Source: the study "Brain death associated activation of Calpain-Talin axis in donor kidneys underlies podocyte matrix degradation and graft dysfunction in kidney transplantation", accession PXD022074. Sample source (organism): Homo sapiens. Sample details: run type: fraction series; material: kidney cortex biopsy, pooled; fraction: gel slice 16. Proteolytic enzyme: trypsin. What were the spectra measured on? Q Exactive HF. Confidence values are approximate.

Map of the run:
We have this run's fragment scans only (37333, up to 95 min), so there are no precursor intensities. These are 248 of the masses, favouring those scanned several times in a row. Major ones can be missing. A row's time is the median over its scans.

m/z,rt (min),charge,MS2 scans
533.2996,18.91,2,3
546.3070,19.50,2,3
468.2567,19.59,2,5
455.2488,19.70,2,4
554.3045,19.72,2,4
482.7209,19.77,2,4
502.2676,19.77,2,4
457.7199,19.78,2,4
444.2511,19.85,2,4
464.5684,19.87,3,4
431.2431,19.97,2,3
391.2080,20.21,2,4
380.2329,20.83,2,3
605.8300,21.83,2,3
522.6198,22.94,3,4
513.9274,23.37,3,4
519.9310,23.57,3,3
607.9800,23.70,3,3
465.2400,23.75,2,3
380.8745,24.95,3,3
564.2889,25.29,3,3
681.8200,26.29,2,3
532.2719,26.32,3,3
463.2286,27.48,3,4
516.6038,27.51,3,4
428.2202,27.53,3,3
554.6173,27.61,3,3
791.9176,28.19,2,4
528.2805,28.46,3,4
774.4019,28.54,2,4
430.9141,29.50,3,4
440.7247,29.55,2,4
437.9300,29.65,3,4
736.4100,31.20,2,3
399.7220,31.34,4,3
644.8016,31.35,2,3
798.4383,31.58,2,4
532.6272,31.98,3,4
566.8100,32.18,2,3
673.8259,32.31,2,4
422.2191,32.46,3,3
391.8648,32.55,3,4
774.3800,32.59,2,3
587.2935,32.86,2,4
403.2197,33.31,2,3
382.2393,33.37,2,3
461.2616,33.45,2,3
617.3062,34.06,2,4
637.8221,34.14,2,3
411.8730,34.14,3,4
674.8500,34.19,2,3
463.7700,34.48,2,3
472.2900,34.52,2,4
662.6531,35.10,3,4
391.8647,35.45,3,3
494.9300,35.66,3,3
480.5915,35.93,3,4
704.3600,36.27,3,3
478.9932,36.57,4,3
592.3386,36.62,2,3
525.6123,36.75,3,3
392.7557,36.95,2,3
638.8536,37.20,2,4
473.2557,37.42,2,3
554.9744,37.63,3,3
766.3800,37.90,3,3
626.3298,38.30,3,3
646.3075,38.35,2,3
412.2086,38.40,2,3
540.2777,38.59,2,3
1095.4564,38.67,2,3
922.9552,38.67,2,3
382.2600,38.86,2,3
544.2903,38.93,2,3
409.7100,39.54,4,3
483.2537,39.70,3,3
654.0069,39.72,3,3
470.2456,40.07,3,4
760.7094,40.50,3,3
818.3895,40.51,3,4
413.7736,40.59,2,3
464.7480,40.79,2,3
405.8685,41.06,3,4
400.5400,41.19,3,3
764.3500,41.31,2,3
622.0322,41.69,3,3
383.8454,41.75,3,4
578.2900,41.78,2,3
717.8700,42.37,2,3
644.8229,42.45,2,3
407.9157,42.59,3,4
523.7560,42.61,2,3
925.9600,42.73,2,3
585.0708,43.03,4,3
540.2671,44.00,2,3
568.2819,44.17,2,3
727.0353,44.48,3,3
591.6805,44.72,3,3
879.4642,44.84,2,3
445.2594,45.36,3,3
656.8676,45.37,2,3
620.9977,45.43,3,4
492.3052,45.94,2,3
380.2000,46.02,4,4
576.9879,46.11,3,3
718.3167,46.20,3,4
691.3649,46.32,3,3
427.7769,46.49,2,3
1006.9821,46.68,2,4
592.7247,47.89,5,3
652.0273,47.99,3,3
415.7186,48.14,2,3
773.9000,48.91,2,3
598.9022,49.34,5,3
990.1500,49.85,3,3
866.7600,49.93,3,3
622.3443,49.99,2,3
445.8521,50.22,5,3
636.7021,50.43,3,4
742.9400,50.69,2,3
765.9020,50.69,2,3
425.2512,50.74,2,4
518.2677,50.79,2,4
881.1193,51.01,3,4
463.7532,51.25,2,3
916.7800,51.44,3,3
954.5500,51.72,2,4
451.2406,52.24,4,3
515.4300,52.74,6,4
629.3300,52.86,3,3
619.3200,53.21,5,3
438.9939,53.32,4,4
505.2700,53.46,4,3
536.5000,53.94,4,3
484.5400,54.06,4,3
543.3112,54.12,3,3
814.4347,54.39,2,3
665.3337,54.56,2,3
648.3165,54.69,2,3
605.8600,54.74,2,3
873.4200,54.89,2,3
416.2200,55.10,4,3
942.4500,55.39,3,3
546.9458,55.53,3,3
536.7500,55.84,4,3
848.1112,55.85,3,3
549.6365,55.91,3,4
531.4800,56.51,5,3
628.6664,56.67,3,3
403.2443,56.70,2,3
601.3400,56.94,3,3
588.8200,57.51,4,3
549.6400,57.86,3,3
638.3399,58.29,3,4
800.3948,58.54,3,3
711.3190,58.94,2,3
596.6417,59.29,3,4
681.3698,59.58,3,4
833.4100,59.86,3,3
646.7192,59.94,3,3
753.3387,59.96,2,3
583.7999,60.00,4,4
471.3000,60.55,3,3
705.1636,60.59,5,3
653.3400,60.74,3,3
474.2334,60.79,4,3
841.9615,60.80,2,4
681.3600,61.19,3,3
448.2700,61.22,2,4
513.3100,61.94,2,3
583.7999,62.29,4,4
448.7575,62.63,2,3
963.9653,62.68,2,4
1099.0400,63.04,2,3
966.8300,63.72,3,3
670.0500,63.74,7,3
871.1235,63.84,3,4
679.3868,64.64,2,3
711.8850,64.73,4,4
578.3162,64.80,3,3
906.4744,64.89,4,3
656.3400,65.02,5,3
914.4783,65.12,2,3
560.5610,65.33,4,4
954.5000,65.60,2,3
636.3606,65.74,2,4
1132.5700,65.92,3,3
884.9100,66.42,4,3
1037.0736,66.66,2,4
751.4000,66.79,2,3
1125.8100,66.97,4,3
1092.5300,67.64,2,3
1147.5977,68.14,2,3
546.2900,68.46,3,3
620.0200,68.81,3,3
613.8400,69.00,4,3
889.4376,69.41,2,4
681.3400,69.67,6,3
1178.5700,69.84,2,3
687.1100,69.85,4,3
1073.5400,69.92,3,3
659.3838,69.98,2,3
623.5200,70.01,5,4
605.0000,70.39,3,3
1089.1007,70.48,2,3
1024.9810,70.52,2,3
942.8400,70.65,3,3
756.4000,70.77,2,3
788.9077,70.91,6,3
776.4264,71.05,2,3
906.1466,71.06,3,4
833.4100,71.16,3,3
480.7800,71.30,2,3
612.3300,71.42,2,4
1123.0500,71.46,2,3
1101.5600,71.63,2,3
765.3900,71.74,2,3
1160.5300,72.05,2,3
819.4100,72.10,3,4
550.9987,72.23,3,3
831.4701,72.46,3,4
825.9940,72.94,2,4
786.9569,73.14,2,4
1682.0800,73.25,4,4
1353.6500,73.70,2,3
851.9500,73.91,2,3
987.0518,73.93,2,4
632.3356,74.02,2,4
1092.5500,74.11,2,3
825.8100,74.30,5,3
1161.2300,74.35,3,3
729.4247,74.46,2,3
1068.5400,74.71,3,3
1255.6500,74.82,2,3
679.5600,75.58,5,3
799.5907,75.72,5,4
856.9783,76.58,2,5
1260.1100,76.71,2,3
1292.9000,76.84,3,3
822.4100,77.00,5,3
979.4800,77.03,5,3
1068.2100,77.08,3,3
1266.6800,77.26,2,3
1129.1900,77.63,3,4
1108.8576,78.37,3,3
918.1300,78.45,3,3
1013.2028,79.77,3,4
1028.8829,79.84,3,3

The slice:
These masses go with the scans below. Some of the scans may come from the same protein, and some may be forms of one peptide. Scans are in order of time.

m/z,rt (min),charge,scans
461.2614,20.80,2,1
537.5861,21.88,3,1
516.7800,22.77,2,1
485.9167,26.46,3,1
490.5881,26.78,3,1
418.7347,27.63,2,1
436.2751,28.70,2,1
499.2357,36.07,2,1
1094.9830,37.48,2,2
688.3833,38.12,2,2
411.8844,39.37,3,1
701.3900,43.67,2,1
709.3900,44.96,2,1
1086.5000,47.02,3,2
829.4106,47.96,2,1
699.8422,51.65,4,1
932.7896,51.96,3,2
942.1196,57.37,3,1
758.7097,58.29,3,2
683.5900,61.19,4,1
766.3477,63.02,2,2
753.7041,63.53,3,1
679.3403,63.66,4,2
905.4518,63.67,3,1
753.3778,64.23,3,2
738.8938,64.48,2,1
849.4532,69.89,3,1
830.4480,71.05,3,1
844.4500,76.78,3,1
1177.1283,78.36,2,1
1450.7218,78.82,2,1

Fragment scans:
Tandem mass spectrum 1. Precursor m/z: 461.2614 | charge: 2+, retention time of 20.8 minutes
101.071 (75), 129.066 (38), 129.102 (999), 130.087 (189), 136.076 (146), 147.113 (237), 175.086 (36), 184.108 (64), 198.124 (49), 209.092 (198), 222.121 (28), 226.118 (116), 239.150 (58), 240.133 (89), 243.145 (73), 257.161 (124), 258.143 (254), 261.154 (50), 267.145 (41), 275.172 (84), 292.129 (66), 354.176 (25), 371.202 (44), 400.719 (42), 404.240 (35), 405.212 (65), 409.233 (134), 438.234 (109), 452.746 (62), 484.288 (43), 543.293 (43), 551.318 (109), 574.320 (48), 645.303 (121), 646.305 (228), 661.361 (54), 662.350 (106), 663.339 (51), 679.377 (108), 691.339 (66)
Peptide call: NKQLYQK, probability 99%
Fragment annotation: 101.071 [Imm-Q], 129.102 [y1-18], 130.087 [y1-17], 136.076 [Imm-Y], 147.113 [y1], 226.118 [b2-17], 243.145 [b2], 257.161 [y2-18], 258.143 [y2-17], 275.172 [y2], 354.176 [b3-17], 371.202 [b3], 404.240 [y6^2], 405.212 [internal QLY], 438.234 [y3], 452.746 [parent-17^2], 484.288 [b4], 551.318 [y4], 662.350 [y5-17], 679.377 [y5]

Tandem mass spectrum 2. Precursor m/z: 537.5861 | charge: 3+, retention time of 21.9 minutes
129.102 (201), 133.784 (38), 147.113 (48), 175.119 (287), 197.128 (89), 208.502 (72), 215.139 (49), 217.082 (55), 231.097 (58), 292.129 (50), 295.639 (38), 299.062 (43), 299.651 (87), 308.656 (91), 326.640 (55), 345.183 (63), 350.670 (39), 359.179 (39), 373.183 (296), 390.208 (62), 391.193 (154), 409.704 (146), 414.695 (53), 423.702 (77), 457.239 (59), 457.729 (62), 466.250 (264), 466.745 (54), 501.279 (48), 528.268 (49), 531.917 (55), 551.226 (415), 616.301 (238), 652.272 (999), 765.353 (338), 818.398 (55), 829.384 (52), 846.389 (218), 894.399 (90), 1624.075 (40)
Peptide call: RTDKDTEITC[+57.0215]SER, probability 99%
Fragment annotation: 175.119 [y1], 197.128 [internal IT-18], 215.139 [internal IT], 217.082 [internal TD], 231.097 [internal TE], 299.651 [b5-18^2], 308.656 [b5^2], 326.640 [y5^2], 350.670 [b6-17^2], 359.179 [b6^2], 373.183 [b3], 391.193 [y3], 414.695 [b7-18^2], 423.702 [b7^2], 501.279 [b4], 551.226 [y4], 616.301 [b5], 652.272 [y5], 765.353 [y6], 818.398 [a7], 846.389 [b7], 894.399 [y7]

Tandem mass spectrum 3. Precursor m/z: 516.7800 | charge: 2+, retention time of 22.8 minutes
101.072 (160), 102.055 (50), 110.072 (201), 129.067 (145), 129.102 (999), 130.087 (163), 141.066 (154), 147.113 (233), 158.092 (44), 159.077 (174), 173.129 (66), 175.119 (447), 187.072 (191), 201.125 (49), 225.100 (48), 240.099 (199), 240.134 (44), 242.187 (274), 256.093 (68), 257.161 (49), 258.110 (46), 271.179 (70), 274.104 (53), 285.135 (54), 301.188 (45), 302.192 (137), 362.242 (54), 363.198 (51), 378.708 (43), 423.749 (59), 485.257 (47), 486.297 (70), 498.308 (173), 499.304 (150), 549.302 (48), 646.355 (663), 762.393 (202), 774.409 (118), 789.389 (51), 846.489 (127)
Peptide call: GESLFHSKK, probability 99%
Fragment annotation: 102.055 [Imm-E], 110.072 [Imm-H], 129.102 [y1-18], 130.087 [y1-17], 147.113 [y1], 159.077 [a2], 187.072 [b2], 256.093 [b3-18], 274.104 [b3], 362.242 [y3], 423.749 [y7^2], 485.257 [internal SLFH], 499.304 [y4], 846.489 [y7]

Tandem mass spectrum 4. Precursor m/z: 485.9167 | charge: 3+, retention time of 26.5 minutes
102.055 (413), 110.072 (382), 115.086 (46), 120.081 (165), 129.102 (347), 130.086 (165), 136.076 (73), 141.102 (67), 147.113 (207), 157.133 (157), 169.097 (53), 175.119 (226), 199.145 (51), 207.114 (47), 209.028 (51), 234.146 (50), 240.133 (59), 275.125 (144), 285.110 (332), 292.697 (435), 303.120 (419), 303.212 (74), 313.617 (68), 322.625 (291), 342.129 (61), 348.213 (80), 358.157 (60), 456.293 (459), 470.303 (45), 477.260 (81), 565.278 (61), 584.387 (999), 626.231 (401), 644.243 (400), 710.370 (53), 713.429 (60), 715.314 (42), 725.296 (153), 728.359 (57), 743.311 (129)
Peptide call: [+27.9949]-HHPEDVEPALRK, probability 90%
Fragment annotation: 102.055 [Imm-E], 110.072 [Imm-H], 129.102 [y1-18], 130.086 [y1-17], 141.102 [internal PA-28], 147.113 [y1], 169.097 [internal PA], 275.125 [a2], 285.110 [b2-18], 292.697 [y5^2], 303.120 [b2], 303.212 [y2], 313.617 [b5-18^2], 322.625 [b5^2], 342.129 [internal PED], 348.213 [y6-18^2], 470.303 [y4-17], 584.387 [y5], 626.231 [b5-18], 644.243 [b5], 713.429 [y6], 715.314 [a6], 725.296 [b6-18], 743.311 [b6]

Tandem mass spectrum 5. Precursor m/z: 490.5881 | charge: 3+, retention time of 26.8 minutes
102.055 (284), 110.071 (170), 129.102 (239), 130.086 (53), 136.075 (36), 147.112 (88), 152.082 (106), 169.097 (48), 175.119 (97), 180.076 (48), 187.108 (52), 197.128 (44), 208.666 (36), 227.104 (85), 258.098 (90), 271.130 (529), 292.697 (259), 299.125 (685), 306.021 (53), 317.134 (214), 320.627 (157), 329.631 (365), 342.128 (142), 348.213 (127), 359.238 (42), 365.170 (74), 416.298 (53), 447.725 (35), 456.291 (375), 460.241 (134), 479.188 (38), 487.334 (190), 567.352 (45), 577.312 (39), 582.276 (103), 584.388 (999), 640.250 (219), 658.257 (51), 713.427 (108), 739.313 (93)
Compared with scan 4, the neutral mass is about 14.01 Da heavier. Shared peaks include scan 4's y1, y5, y5^2 and y6. Shifted by that mass, divided by the ion's charge: that scan's b2 to 317.134, b5 to 658.257, b5^2 to 329.631.
Peptide call: [+42.0106]-HHPEDVEPALRK, probability 90%
Fragment annotation: 102.055 [Imm-E], 110.071 [Imm-H], 129.102 [y1-18], 130.086 [y1-17], 147.112 [y1], 152.082 [a1], 169.097 [internal PA], 180.076 [b1], 227.104 [internal PE], 292.697 [y5^2], 299.125 [b2-18], 317.134 [b2], 320.627 [b5-18^2], 329.631 [b5^2], 342.128 [internal PED], 348.213 [y6-18^2], 416.298 [y3], 479.188 [internal HPED], 487.334 [y4], 577.312 [y10^2], 584.388 [y5], 640.250 [b5-18], 658.257 [b5], 713.427 [y6], 739.313 [b6-18]

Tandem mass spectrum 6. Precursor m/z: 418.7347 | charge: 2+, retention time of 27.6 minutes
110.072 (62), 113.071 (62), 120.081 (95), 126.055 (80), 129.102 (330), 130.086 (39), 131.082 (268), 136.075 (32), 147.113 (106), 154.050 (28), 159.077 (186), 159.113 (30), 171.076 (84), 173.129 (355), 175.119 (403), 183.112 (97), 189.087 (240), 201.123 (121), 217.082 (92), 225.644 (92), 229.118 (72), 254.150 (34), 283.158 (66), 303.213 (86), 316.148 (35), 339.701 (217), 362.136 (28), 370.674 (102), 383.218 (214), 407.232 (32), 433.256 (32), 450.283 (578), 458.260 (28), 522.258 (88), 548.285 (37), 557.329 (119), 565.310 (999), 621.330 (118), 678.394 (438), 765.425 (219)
Peptide call: ASLDFKR, probability 80%; ASIDFKR, probability 20%
Fragment annotation, assuming the first: 120.081 [Imm-F], 131.082 [a2], 159.077 [b2], 173.129 [internal SL-28], 175.119 [y1], 183.112 [internal SL-18], 201.123 [internal SL], 229.118 [internal LD], 254.150 [b3-18], 283.158 [y4^2], 303.213 [y2], 316.148 [internal SLD], 339.701 [y5^2], 383.218 [y6^2], 433.256 [y3-17], 450.283 [y3], 548.285 [y4-17], 565.310 [y4], 678.394 [y5], 765.425 [y6]

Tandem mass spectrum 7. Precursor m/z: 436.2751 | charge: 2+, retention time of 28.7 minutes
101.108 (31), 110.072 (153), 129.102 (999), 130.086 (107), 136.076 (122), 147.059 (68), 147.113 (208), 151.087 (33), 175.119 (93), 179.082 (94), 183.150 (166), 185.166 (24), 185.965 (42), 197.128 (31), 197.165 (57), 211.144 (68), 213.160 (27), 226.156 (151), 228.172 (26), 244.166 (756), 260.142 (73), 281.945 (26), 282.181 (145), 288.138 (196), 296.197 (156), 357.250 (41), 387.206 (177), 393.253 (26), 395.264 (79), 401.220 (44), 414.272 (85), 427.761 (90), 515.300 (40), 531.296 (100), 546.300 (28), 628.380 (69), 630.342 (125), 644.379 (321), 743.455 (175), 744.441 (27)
Peptide call: KVIC[+71.0371]IPK, probability 90%
Fragment annotation: 101.108 [a1], 129.102 [y1-18], 130.086 [y1-17], 147.113 [y1], 211.144 [b2-17], 226.156 [y2-18], 228.172 [b2], 244.166 [y2], 357.250 [y3], 387.206 [internal VIC[+71.0371]], 401.220 [internal IC[+71.0371]I], 427.761 [parent-17^2], 515.300 [b4], 531.296 [y4], 628.380 [b5], 644.379 [y5], 743.455 [y6]

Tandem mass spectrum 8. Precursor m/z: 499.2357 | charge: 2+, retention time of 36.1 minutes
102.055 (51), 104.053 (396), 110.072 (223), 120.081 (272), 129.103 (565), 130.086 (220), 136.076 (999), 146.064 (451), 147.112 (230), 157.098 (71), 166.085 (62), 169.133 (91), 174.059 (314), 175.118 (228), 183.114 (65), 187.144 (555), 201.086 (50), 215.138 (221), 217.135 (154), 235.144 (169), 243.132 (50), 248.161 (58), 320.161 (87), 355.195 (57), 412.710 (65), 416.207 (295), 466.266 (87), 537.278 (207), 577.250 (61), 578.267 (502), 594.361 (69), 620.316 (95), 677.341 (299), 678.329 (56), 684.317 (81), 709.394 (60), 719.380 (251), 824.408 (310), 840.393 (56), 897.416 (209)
Peptide call: [+42.0106]-MDDKAFTK, probability 99%
Fragment annotation: 104.053 [Imm-M], 120.081 [Imm-F], 129.103 [y1-18], 130.086 [y1-17], 146.064 [a1], 147.112 [y1], 174.059 [b1], 248.161 [y2], 320.161 [internal AFT], 355.195 [y6^2], 412.710 [y7^2], 466.266 [y4], 594.361 [y5], 709.394 [y6], 824.408 [y7]

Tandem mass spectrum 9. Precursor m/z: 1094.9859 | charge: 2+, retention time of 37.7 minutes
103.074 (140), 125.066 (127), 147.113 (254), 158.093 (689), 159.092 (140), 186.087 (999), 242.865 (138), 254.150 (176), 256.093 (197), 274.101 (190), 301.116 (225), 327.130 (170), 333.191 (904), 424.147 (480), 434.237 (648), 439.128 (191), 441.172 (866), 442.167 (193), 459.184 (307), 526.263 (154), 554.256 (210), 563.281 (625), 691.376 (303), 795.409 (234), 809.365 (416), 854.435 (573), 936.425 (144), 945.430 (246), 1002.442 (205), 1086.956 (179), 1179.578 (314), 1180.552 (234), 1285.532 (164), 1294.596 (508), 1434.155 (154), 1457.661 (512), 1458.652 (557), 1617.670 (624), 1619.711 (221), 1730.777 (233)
Peptide call: NADGTIC[+57.0215]YDSTHYKETWK, probability 99%
Fragment annotation: 147.113 [y1], 158.093 [a2], 159.092 [Imm-W], 186.087 [b2], 256.093 [internal DGT-18], 274.101 [internal DGT], 301.116 [b3], 333.191 [y2], 434.237 [y3], 439.128 [internal C[+57.0215]YD], 441.172 [b5-18], 459.184 [b5], 554.256 [b6-18], 563.281 [y4], 691.376 [y5], 809.365 [y12^2], 854.435 [y6], 936.425 [y15-17^2], 1002.442 [y16^2], 1179.578 [y9], 1294.596 [y10], 1457.661 [y11], 1458.652 [y11+i], 1617.670 [y12], 1730.777 [y13]

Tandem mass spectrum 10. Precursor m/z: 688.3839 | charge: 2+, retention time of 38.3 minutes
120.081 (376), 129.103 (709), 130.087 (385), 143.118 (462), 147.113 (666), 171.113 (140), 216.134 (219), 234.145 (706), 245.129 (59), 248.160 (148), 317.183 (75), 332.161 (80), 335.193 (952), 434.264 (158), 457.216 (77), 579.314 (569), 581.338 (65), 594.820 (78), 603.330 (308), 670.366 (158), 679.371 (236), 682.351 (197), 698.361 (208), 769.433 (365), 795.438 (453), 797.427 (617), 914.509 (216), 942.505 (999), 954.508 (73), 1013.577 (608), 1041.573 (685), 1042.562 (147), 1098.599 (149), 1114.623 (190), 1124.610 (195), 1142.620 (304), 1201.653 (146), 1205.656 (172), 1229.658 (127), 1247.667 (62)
Peptide call: AVPREELFVTSK, probability 99%
Fragment annotation: 120.081 [Imm-F], 129.103 [y1-18], 130.087 [y1-17], 143.118 [a2], 147.113 [y1], 171.113 [b2], 216.134 [y2-18], 234.145 [y2], 317.183 [y3-18], 335.193 [y3], 434.264 [y4], 594.820 [y10-17^2], 603.330 [y10^2], 682.351 [b6], 795.438 [b7], 914.509 [a8], 942.505 [b8], 1013.577 [a9], 1041.573 [b9], 1114.623 [a10], 1124.610 [b10-18], 1142.620 [b10], 1201.653 [a11], 1205.656 [y10], 1229.658 [b11]

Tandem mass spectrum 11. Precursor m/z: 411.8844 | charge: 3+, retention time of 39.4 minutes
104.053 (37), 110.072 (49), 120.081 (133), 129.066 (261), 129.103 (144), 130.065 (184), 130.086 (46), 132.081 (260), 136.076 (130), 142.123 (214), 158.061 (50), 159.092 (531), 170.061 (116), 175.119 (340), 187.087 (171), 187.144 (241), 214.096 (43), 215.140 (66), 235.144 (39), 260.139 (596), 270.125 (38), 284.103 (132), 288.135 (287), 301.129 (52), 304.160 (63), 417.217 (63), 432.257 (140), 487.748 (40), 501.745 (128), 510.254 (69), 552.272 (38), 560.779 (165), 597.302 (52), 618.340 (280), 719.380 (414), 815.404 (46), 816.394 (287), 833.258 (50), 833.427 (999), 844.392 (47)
Peptide call: ITWNTWKER, probability 99%
Fragment annotation: 159.092 [Imm-W], 175.119 [y1], 187.144 [a2], 215.140 [b2], 260.139 [internal TW-28], 270.125 [internal TW-18], 288.135 [internal TW], 301.129 [internal WN], 304.160 [y2], 417.217 [y6^2], 432.257 [y3], 501.745 [y7-17^2], 510.254 [y7^2], 552.272 [y8-17^2], 560.779 [y8^2], 618.340 [y4], 719.380 [y5], 815.404 [y6-18], 816.394 [y6-17], 833.427 [y6]

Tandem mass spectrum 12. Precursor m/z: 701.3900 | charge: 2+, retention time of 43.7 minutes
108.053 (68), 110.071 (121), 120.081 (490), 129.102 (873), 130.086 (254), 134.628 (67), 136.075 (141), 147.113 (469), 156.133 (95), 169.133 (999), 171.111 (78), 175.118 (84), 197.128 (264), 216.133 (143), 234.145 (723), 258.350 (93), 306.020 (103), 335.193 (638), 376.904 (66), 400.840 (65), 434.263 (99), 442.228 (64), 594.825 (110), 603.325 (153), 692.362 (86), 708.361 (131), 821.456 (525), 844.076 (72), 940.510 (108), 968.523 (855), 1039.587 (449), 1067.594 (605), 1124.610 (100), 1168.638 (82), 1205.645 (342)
Against scan 10, the neutral mass is about 26.01 Da heavier. The peaks in common include scan 10's y1, y2, y3, y4, y10 and y10^2. Moved by the same mass: that scan's b2 to 197.128, b6 to 708.361, b7 to 821.456, b8 to 968.523, b9 to 1067.594.
Peptide call: [+26.0157]-AVPREELFVTSK, probability 85%
Fragment annotation: 120.081 [Imm-F], 129.102 [y1-18], 130.086 [y1-17], 147.113 [y1], 169.133 [a2], 197.128 [b2], 216.133 [y2-18], 234.145 [y2], 335.193 [y3], 434.263 [y4], 594.825 [y10-17^2], 603.325 [y10^2], 708.361 [b6], 821.456 [b7], 968.523 [b8], 1039.587 [a9], 1067.594 [b9], 1168.638 [b10], 1205.645 [y10]

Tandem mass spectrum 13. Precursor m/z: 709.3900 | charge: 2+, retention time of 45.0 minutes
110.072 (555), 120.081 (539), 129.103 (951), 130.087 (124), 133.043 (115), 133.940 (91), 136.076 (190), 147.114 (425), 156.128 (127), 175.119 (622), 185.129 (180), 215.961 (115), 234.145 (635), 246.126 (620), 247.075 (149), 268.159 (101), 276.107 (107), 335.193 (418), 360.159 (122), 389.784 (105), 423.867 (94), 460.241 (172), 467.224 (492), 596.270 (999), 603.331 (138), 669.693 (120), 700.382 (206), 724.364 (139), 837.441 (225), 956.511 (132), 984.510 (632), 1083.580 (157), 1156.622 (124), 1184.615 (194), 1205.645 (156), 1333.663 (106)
Against scan 10, this peptide measures about 42.01 Da heavier. Shared peaks include scan 10's y1, y2, y3, y10 and y10^2. Shifted by that mass: scan 10's b6 to 724.364, b7 to 837.441, b8 to 984.510, b9 to 1083.580, b10 to 1184.615.
Peptide call: [+42.0106]-AVPREELFVTSK, probability 80%
Fragment annotation: 120.081 [Imm-F], 129.103 [y1-18], 130.087 [y1-17], 147.114 [y1], 185.129 [a2], 234.145 [y2], 335.193 [y3], 603.331 [y10^2], 700.382 [parent-18^2], 724.364 [b6], 837.441 [b7], 984.510 [b8], 1083.580 [b9], 1184.615 [b10], 1205.645 [y10]

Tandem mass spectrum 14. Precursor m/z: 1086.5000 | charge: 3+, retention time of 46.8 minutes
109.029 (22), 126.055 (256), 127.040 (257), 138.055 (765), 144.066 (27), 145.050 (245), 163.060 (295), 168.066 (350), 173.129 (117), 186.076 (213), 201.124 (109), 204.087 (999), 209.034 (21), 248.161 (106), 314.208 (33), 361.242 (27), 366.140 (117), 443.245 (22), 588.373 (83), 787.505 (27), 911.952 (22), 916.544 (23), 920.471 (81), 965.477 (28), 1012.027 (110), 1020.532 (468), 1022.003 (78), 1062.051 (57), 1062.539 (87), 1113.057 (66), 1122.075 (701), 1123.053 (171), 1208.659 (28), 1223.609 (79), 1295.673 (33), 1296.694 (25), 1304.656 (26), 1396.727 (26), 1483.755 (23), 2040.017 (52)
Peptide call: TVLEN[+1216.4229]STSYEEAKNLLTK via the M+1 peak, probability 90%
Fragment annotation: 138.055 [HexNAc fragment oxonium], 144.066 [HexNAc fragment oxonium], 168.066 [HexNAc-2H2O oxonium], 173.129 [a2], 186.076 [HexNAc-H2O oxonium], 201.124 [b2], 204.087 [HexNAc oxonium], 248.161 [y2], 314.208 [b3], 361.242 [y3], 366.140 [HexHexNAc oxonium], 443.245 [b4], 588.373 [y5], 787.505 [y7], 911.952 [y16-17^2], 916.544 [y8], 920.471 [y16^2], 1020.532 [Y0^2], 1122.075 [Y1^2], 1208.659 [y10], 1223.609 [Y2^2], 1295.673 [y11], 1304.656 [Y3^2], 1396.727 [y12], 1483.755 [y13], 2040.017 [Y0]

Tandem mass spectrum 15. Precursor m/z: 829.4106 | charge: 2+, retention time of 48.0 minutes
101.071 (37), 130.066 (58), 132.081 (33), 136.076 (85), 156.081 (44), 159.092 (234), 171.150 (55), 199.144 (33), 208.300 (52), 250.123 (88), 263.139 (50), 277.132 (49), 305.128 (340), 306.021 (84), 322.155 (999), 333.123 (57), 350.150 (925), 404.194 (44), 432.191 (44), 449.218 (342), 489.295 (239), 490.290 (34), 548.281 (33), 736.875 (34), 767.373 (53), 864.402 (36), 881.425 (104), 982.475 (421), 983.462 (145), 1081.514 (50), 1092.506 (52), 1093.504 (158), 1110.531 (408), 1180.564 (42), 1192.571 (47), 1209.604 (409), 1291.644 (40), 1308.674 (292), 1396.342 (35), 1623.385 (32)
Peptide call: WYVVQTNYDRWK, probability 99%
Fragment annotation: 101.071 [Imm-Q], 136.076 [Imm-Y], 159.092 [Imm-W], 171.150 [internal VV-28], 199.144 [internal VV], 263.139 [internal YV], 322.155 [a2], 350.150 [b2], 449.218 [b3], 489.295 [y3], 548.281 [b4], 767.373 [y5], 864.402 [y6-17], 881.425 [y6], 982.475 [y7], 1092.506 [y8-18], 1093.504 [y8-17], 1110.531 [y8], 1192.571 [y9-17], 1209.604 [y9], 1291.644 [y10-17], 1308.674 [y10]

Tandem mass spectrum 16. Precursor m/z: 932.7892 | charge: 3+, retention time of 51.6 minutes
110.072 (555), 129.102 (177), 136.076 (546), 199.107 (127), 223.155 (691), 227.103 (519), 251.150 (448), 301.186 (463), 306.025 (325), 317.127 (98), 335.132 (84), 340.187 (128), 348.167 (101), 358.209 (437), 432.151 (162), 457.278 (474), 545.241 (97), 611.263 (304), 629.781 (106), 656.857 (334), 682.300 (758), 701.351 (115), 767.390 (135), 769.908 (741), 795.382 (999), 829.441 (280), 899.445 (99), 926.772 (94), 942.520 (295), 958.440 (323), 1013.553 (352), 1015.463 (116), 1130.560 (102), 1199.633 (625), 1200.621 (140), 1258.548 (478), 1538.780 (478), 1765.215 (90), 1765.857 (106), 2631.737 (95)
Peptide call: no peptide assigned

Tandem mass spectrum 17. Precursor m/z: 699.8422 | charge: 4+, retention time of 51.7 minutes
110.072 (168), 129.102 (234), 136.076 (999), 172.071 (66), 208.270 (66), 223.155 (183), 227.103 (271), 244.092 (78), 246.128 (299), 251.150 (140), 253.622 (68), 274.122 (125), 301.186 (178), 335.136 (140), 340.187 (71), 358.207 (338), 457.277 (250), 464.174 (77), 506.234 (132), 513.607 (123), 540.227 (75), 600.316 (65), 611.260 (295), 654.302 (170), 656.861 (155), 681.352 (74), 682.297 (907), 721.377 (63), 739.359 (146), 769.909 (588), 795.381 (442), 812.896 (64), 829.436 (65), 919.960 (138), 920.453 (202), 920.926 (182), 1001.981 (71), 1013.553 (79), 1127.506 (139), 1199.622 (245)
Peptide call: no reliable match

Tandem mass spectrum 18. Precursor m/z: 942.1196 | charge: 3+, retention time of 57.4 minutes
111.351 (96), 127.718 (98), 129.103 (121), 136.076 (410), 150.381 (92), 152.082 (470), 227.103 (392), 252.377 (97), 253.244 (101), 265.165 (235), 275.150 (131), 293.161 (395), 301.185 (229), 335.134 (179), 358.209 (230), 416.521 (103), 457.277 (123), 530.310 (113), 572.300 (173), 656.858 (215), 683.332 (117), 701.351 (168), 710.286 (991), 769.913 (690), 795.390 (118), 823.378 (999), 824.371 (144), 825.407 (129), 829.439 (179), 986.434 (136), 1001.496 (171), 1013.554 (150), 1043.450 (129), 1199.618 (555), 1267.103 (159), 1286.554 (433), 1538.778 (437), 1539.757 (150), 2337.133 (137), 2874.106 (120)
Peptide call: [+42.0106]-HIDC[+57.0215]AAIYGNEPEIGEALKEDVGPGK, probability 55%
Fragment annotation: 129.103 [y1-18], 136.076 [Imm-Y], 152.082 [a1], 227.103 [internal EP], 265.165 [a2], 275.150 [b2-18], 293.161 [b2], 301.185 [y3], 335.134 [internal YGN], 358.209 [y4], 457.277 [y5], 572.300 [y6], 656.858 [y13^2], 683.332 [y7-18], 701.351 [y7], 710.286 [b6], 769.913 [y15^2], 823.378 [b7], 825.407 [y16-18^2], 829.439 [y8], 986.434 [b8], 1001.496 [y19^2], 1013.554 [y10], 1043.450 [b9], 1199.618 [y12], 1286.554 [b11], 1538.778 [y15]

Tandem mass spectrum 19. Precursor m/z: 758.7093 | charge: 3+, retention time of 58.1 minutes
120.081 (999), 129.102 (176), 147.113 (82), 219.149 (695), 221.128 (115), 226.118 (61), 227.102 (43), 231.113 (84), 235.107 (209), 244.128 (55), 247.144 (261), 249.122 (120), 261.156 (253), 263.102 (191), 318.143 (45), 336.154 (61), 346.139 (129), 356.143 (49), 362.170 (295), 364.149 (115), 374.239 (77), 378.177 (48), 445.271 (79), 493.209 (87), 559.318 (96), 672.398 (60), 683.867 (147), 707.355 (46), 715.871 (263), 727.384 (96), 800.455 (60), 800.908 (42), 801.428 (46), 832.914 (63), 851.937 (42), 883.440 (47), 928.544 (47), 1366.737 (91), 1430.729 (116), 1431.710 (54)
Peptide call: VFDFTFSPEEM[+15.9949]KQLNALNK, probability 99%
Fragment annotation: 120.081 [Imm-F], 129.102 [y1-18], 147.113 [y1], 219.149 [a2], 221.128 [internal FT-28], 227.102 [internal PE], 231.113 [internal FT-18], 235.107 [internal FS], 244.128 [y2-17], 247.144 [b2], 249.122 [internal FT], 261.156 [y2], 263.102 [internal FD], 318.143 [internal TFS-18], 336.154 [internal TFS], 346.139 [internal DFT-18], 356.143 [internal PEE], 362.170 [b3], 364.149 [internal DFT], 374.239 [y3], 445.271 [y4], 559.318 [y5], 672.398 [y6], 683.867 [y12-64^2], 707.355 [y12-17^2], 715.871 [y12^2], 800.455 [y7], 832.914 [y14^2], 883.440 [y15^2], 928.544 [y8], 1430.729 [y12]

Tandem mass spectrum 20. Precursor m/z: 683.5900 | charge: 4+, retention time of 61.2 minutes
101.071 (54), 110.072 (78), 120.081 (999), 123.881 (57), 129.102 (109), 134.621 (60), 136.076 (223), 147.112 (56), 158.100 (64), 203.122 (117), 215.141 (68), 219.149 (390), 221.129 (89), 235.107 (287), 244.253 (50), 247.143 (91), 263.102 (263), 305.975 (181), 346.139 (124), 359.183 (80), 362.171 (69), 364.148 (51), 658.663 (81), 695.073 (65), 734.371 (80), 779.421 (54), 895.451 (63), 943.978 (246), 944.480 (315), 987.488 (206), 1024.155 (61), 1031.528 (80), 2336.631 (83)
Peptide call: VFDFTFSPEEMKQLNALNKNW[+15.9949]R via the M+1 peak, probability 60%; VFDFTFSPEEM[+15.9949]KQLNALNKNWR via the M+1 peak, probability 25%
Fragment annotation, assuming the first: 101.071 [Imm-Q], 120.081 [Imm-F], 219.149 [a2], 235.107 [internal FS], 247.143 [b2], 263.102 [internal FD], 346.139 [internal DFT-18], 359.183 [y2-18], 362.171 [b3], 364.148 [internal DFT], 658.663 [y16^3], 895.451 [y14^2], 943.978 [y15^2], 944.480 [y15^2+i], 987.488 [y16^2], 1031.528 [y8]

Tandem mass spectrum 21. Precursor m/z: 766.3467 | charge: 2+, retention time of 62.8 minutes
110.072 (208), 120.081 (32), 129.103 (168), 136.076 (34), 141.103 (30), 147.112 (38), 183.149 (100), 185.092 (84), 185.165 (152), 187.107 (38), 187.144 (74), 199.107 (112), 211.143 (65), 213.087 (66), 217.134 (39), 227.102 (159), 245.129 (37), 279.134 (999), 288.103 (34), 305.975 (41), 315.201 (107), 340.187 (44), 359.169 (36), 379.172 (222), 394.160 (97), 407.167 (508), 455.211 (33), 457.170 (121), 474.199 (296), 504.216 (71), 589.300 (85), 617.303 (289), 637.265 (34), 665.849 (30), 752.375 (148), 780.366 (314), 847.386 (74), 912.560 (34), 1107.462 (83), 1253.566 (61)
Peptide call: [+26.0157]-DAGHPLYPFNDPY, probability 90%
Fragment annotation: 110.072 [Imm-H], 120.081 [Imm-F], 136.076 [Imm-Y], 183.149 [internal PL-28], 185.092 [a2], 211.143 [internal PL], 213.087 [b2], 217.134 [internal PF-28], 245.129 [internal PF], 279.134 [y2], 359.169 [internal PFN], 379.172 [a4], 394.160 [y3], 407.167 [b4], 474.199 [internal PFND], 504.216 [b5], 617.303 [b6], 637.265 [y5-18], 752.375 [a7], 780.366 [b7], 1253.566 [b11]

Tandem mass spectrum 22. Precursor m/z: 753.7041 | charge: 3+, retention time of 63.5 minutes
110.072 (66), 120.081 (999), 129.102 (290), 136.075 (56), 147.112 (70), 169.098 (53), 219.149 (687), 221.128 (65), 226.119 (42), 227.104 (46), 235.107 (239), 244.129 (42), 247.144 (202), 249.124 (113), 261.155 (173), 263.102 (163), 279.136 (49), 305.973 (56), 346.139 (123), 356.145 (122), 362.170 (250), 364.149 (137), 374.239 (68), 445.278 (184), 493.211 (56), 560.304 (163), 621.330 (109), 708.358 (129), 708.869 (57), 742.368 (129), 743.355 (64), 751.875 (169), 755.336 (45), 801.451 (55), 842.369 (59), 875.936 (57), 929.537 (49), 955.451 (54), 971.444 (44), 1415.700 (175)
Against scan 19, the neutral mass is about 15.02 Da lighter. Shared peaks include that scan's b2, b3, y1, y2, y3 and y4. Moved by the same mass, divided by the ion's charge: scan 19's y12 to 1415.700, y12^2 to 708.358, y15^2 to 875.936.
Peptide call: VFDFTFSPEEMKQLN[+0.9840]ALNK, probability 98%
Fragment annotation: 120.081 [Imm-F], 129.102 [y1-18], 147.112 [y1], 219.149 [a2], 221.128 [internal FT-28], 227.104 [internal PE], 235.107 [internal FS], 244.129 [y2-17], 247.144 [b2], 249.124 [internal FT], 261.155 [y2], 263.102 [internal FD], 346.139 [internal DFT-18], 356.145 [internal PEE], 362.170 [b3], 364.149 [internal DFT], 374.239 [y3], 445.278 [y4], 560.304 [y5], 708.358 [y12^2], 743.355 [y13-17^2], 751.875 [y13^2], 801.451 [y7], 875.936 [y15^2], 929.537 [y8], 1415.700 [y12]

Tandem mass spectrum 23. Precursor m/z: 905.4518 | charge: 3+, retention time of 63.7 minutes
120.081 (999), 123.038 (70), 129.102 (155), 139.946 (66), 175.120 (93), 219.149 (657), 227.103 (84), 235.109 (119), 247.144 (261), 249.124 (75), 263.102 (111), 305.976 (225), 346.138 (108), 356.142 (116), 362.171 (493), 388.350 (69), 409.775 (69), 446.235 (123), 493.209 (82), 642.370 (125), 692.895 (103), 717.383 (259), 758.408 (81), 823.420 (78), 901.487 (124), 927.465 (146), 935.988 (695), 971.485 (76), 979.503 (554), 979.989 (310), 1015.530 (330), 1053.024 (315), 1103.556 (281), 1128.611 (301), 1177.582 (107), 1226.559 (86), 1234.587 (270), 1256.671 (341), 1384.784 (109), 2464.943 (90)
Compared with scan 19, this peptide measures about 440.23 Da heavier. Shared peaks include scan 19's b2 and b3. Shifted by that mass, divided by the ion's charge: scan 19's y12^2 to 935.988 (y15^2 here), y14^2 to 1053.024 (y17^2 here), y15^2 to 1103.556 (y18^2 here).
Peptide call: VFDFTFSPEEMKQLNALNKNWR, probability 99%
Fragment annotation: 120.081 [Imm-F], 175.120 [y1], 219.149 [a2], 227.103 [internal PE], 235.109 [internal FS], 247.144 [b2], 249.124 [internal FT], 263.102 [internal FD], 362.171 [b3], 692.895 [y11^2], 717.383 [y5], 758.408 [y12^2], 901.487 [y7], 927.465 [y15-17^2], 935.988 [y15^2], 979.503 [y16^2], 1015.530 [y8], 1053.024 [y17^2], 1103.556 [y18^2], 1128.611 [y9], 1177.582 [b20^2], 1234.587 [y20^2], 1256.671 [y10], 1384.784 [y11]

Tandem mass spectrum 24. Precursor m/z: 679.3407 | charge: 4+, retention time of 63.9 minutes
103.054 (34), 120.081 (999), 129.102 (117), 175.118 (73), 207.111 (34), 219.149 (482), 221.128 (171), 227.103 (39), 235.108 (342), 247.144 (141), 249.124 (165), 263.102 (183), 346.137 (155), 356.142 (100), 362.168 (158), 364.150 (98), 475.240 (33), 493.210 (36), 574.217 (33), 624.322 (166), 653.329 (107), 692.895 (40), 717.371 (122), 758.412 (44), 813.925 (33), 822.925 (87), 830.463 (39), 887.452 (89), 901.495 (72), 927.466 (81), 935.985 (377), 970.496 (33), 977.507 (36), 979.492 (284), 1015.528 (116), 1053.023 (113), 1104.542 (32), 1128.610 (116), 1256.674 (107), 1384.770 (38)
Same neutral mass as scan 23, at another charge and at about the same time. The peaks in common include scan 23's y9, y10, y11, y11^2, y12^2, y15^2, y16^2 and y17^2.
Peptide call: VFDFTFSPEEMKQLNALNKNWR, probability 99%
Fragment annotation: 120.081 [Imm-F], 175.118 [y1], 207.111 [internal FS-28], 219.149 [a2], 221.128 [internal FT-28], 227.103 [internal PE], 235.108 [internal FS], 247.144 [b2], 249.124 [internal FT], 263.102 [internal FD], 346.137 [internal DFT-18], 356.142 [internal PEE], 362.168 [b3], 364.150 [internal DFT], 475.240 [y3], 624.322 [y15^3], 653.329 [y16^3], 692.895 [y11^2], 717.371 [y5], 758.412 [y12^2], 813.925 [y13-18^2], 822.925 [y13^2], 830.463 [y6], 887.452 [y14^2], 901.495 [y7], 927.466 [y15-17^2], 935.985 [y15^2], 970.496 [y16-18^2], 979.492 [y16^2], 1015.528 [y8], 1053.023 [y17^2], 1128.610 [y9], 1256.674 [y10], 1384.770 [y11]

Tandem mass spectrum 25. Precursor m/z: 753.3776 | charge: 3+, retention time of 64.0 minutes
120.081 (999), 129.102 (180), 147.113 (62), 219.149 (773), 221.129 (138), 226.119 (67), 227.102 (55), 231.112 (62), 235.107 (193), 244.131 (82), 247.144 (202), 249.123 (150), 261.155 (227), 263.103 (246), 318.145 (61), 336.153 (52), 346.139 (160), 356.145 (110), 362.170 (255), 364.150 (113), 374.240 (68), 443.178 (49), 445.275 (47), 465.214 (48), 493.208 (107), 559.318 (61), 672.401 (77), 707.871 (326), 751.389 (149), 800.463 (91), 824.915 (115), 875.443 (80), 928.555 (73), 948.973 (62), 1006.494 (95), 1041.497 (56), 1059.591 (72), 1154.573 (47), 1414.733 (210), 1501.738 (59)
Compared with scan 22, this peptide measures about 0.98 Da lighter. The peaks in common include scan 22's b2, b3, y1, y2, y3 and y4. Shifted by that mass, divided by the ion's charge: scan 22's y5 to 559.318, y7 to 800.463, y8 to 928.555, y12 to 1414.733, y12^2 to 707.871.
Peptide call: VFDFTFSPEEMKQLNALNK, probability 99%
Fragment annotation: 120.081 [Imm-F], 129.102 [y1-18], 147.113 [y1], 219.149 [a2], 221.129 [internal FT-28], 227.102 [internal PE], 231.112 [internal FT-18], 235.107 [internal FS], 244.131 [y2-17], 247.144 [b2], 249.123 [internal FT], 261.155 [y2], 263.103 [internal FD], 318.145 [internal TFS-18], 336.153 [internal TFS], 346.139 [internal DFT-18], 356.145 [internal PEE], 362.170 [b3], 364.150 [internal DFT], 374.240 [y3], 443.178 [internal SPEE], 445.275 [y4], 559.318 [y5], 672.401 [y6], 707.871 [y12^2], 751.389 [y13^2], 800.463 [y7], 824.915 [y14^2], 875.443 [y15^2], 928.555 [y8], 948.973 [y16^2], 1006.494 [y17^2], 1059.591 [y9], 1414.733 [y12]

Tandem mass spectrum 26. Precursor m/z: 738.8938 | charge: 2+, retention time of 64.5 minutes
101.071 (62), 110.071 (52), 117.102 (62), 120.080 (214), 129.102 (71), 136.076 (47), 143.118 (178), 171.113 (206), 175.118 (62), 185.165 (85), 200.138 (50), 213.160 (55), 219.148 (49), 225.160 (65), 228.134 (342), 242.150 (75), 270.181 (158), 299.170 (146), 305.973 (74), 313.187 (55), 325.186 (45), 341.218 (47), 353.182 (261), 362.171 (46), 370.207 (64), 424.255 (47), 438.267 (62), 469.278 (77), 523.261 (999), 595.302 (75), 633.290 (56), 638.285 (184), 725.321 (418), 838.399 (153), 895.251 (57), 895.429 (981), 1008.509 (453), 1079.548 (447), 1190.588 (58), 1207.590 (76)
Peptide call: GLVQALGLSN[+0.9840]FNSR, probability 98%
Fragment annotation: 101.071 [Imm-Q], 120.080 [Imm-F], 143.118 [a2], 171.113 [b2], 175.118 [y1], 185.165 [internal LV-28], 200.138 [internal VQ-28], 213.160 [internal LV], 228.134 [internal VQ], 242.150 [internal ALG], 270.181 [b3], 299.170 [internal VQA], 313.187 [internal QAL], 341.218 [internal LVQ], 370.207 [internal QALG], 469.278 [b5], 523.261 [y4], 595.302 [y11-18^2], 638.285 [y5], 725.321 [y6], 838.399 [y7], 895.429 [y8], 1008.509 [y9], 1079.548 [y10], 1190.588 [y11-17], 1207.590 [y11]

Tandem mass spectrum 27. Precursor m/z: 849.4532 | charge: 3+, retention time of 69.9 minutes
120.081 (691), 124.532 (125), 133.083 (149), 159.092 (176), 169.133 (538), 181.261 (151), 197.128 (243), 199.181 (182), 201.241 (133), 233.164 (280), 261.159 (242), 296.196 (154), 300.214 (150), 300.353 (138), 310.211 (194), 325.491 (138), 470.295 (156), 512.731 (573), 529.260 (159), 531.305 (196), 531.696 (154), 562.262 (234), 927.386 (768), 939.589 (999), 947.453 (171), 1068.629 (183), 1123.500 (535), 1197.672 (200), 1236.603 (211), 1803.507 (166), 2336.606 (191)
Peptide call: AWRDPD[+57.0215]EPVLLEEPVVLALAEK, probability 15%; AWRDPDE[+57.0215]PVLLEEPVVLALAEK, probability 10%; [+57.0215]-AWRDPDEPVLLEEPVVLALAEK, probability 5%
Fragment annotation, assuming the first: 159.092 [Imm-W], 169.133 [internal PV-28], 197.128 [internal PV], 296.196 [internal PVV], 310.211 [internal PVL], 470.295 [y9^2], 512.731 [b8^2], 529.260 [b4], 531.305 [y5], 562.262 [b9^2], 927.386 [b7], 939.589 [y9], 1068.629 [y10], 1123.500 [b9], 1197.672 [y11], 1236.603 [b10]

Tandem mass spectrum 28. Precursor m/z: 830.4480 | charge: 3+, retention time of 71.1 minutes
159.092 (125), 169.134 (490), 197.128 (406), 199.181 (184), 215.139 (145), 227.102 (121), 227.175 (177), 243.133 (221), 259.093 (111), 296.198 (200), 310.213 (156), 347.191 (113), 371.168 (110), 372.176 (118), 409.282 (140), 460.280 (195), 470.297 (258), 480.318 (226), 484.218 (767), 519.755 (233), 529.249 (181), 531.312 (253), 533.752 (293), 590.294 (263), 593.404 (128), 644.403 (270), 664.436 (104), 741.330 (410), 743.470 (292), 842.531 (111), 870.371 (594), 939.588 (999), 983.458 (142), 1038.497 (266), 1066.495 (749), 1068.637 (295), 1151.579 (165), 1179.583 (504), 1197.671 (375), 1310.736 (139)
Peptide call: AWRDPDEPVLLEEPVVLALAEK, probability 99%
Fragment annotation: 159.092 [Imm-W], 169.134 [internal PV-28], 197.128 [internal PV], 199.181 [internal LL-28], 215.139 [internal LE-28], 227.102 [internal EP], 227.175 [internal LL], 243.133 [internal LE], 259.093 [internal EE], 296.198 [internal PVV], 310.213 [internal PVL], 347.191 [y3], 371.168 [b6^2], 372.176 [internal LEE], 409.282 [internal PVVL], 460.280 [y4], 470.297 [y9^2], 480.318 [internal PVVLA], 484.218 [b8^2], 529.249 [b4], 531.312 [y5], 533.752 [b9^2], 590.294 [b10^2], 593.404 [internal PVVLAL], 644.403 [y6], 741.330 [b6], 743.470 [y7], 842.531 [y8], 870.371 [b7], 939.588 [y9], 1038.497 [a9], 1066.495 [b9], 1068.637 [y10], 1151.579 [a10], 1179.583 [b10], 1197.671 [y11], 1310.736 [y12]

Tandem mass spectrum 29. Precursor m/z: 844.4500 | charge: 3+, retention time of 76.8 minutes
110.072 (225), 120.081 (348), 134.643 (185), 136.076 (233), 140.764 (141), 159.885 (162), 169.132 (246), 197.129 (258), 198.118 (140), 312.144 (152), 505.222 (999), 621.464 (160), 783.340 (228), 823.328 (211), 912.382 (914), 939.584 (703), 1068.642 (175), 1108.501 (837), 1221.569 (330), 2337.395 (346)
Peptide call: [+42.0106]-AWRDPDEPVLLEEPVVLALAEK, probability 35%
Fragment annotation: 169.132 [internal PV-28], 197.129 [internal PV], 505.222 [b8^2], 783.340 [b6], 912.382 [b7], 939.584 [y9], 1108.501 [b9]

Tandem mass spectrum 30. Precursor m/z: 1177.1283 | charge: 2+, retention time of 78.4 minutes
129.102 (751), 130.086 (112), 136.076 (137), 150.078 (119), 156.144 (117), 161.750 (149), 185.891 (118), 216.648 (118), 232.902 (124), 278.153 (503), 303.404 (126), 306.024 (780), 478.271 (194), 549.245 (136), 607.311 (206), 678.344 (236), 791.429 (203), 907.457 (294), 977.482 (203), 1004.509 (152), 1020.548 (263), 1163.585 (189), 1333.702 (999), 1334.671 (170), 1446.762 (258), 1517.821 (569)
Peptide call: LKGYTSWAIGLSVADLAESIMK, probability 90%
Fragment annotation: 129.102 [y1-18], 130.086 [y1-17], 136.076 [Imm-Y], 278.153 [y2], 478.271 [y4], 607.311 [y5], 678.344 [y6], 791.429 [y7], 907.457 [b8], 977.482 [y9], 1020.548 [b9], 1163.585 [y11], 1333.702 [y13], 1446.762 [y14], 1517.821 [y15]

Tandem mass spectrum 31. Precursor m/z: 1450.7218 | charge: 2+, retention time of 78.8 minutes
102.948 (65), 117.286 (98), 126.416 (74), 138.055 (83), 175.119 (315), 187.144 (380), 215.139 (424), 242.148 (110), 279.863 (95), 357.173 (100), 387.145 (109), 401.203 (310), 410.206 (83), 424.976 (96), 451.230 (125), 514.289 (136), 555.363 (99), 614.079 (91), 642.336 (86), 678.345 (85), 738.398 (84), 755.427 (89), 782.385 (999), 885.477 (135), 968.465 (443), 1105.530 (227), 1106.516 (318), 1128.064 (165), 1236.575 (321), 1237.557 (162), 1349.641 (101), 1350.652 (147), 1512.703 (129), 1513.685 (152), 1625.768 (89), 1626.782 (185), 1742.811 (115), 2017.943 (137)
Peptide call: TLADLQLEYLDLYLMHWPYAFER, probability 99%
Fragment annotation: 175.119 [y1], 187.144 [a2], 215.139 [b2], 242.148 [internal LQ], 401.203 [b4], 451.230 [y3], 514.289 [b5], 642.336 [b6], 738.398 [b7-17], 755.427 [b7], 782.385 [y6], 968.465 [y7], 1105.530 [y8], 1236.575 [y9], 1349.641 [y10], 1350.652 [y10+i], 1512.703 [y11], 1625.768 [y12]

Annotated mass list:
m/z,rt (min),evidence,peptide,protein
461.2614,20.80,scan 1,NKQLYQK,NIF3L1
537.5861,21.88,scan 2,RTDKDTEITC[+57.0215]SER,EPCAM
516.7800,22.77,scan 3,GESLFHSKK,EPCAM
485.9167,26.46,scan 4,[+27.9949]-HHPEDVEPALRK,AKR1A1
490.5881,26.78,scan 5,[+42.0106]-HHPEDVEPALRK,AKR1A1
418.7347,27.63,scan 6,ASLDFKR (I or L uncertain),TFB2M (or a close relative)
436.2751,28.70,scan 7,KVIC[+71.0371]IPK,AKR1A1
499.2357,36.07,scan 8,[+42.0106]-MDDKAFTK,PPP2CB
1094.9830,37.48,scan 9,NADGTIC[+57.0215]YDSTHYKETWK,AKR1A1
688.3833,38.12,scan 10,AVPREELFVTSK,AKR1A1
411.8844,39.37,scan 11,ITWNTWKER,NIF3L1
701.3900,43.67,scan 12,[+26.0157]-AVPREELFVTSK,AKR1A1
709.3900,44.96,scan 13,[+42.0106]-AVPREELFVTSK (uncertain),"AKR1A1, if the peptide is right"
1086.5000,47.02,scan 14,TVLEN[+1216.4229]STSYEEAKNLLTK via the M+1 peak,ASAH1
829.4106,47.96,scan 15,WYVVQTNYDRWK,ASAH1
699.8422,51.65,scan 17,unlabelled,-
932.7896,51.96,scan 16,unlabelled,-
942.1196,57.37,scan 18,[+42.0106]-HIDC[+57.0215]AAIYGNEPEIGEALKEDVGPGK (uncertain),"AKR1A1, if the peptide is right"
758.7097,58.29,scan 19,VFDFTFSPEEM[+15.9949]KQLNALNK,AKR1A1
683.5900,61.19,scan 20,VFDFTFSPEEMKQLNALNKNW[+15.9949]R via the M+1 peak (site uncertain),AKR1A1
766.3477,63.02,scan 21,[+26.0157]-DAGHPLYPFNDPY,AKR1A1
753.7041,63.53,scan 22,VFDFTFSPEEMKQLN[+0.9840]ALNK,AKR1A1
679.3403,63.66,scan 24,VFDFTFSPEEMKQLNALNKNWR,AKR1A1
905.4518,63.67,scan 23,VFDFTFSPEEMKQLNALNKNWR,AKR1A1
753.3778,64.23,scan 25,VFDFTFSPEEMKQLNALNK,AKR1A1
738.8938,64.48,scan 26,GLVQALGLSN[+0.9840]FNSR,AKR1A1
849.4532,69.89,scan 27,AWRDPD[+57.0215]EPVLLEEPVVLALAEK (only a guess),"AKR1A1, if the peptide is right"
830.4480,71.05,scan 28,AWRDPDEPVLLEEPVVLALAEK,AKR1A1
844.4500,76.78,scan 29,[+42.0106]-AWRDPDEPVLLEEPVVLALAEK (only a guess),"AKR1A1, if the peptide is right"
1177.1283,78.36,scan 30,LKGYTSWAIGLSVADLAESIMK,LDHA
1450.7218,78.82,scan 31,TLADLQLEYLDLYLMHWPYAFER,AKR1A1

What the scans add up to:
- Scans 1 and 11: 2 peptides of NIF3-like protein 1 (NIF3L1, Q9GZT8). These scans cover residues 103-111 and 228-234 of its 377 residues.
- Scans 2 and 3: 2 peptides of Epithelial cell adhesion molecule (EPCAM, P16422). These scans cover residues 126-138 and 222-230 of its 314 residues.
- Scans 4, 5, 7, 9, 10, 12, 19, 20, 21, 22, 23, 24, 25, 26, 28 and 31: 10 peptides of Aldo-keto reductase family 1 member A1 (AKR1A1, P14550). These scans cover residues 69-80, 86-120, 128-145, 154-167, 219-240, 257-263, 276-297 and 313-325 of its 325 residues. Scans 13, 18, 27 and 29 may belong here too.
- Scans 14 and 15: 2 peptides of Acid ceramidase (ASAH1, Q13510). These scans cover residues 255-272 and 314-325 of its 395 residues.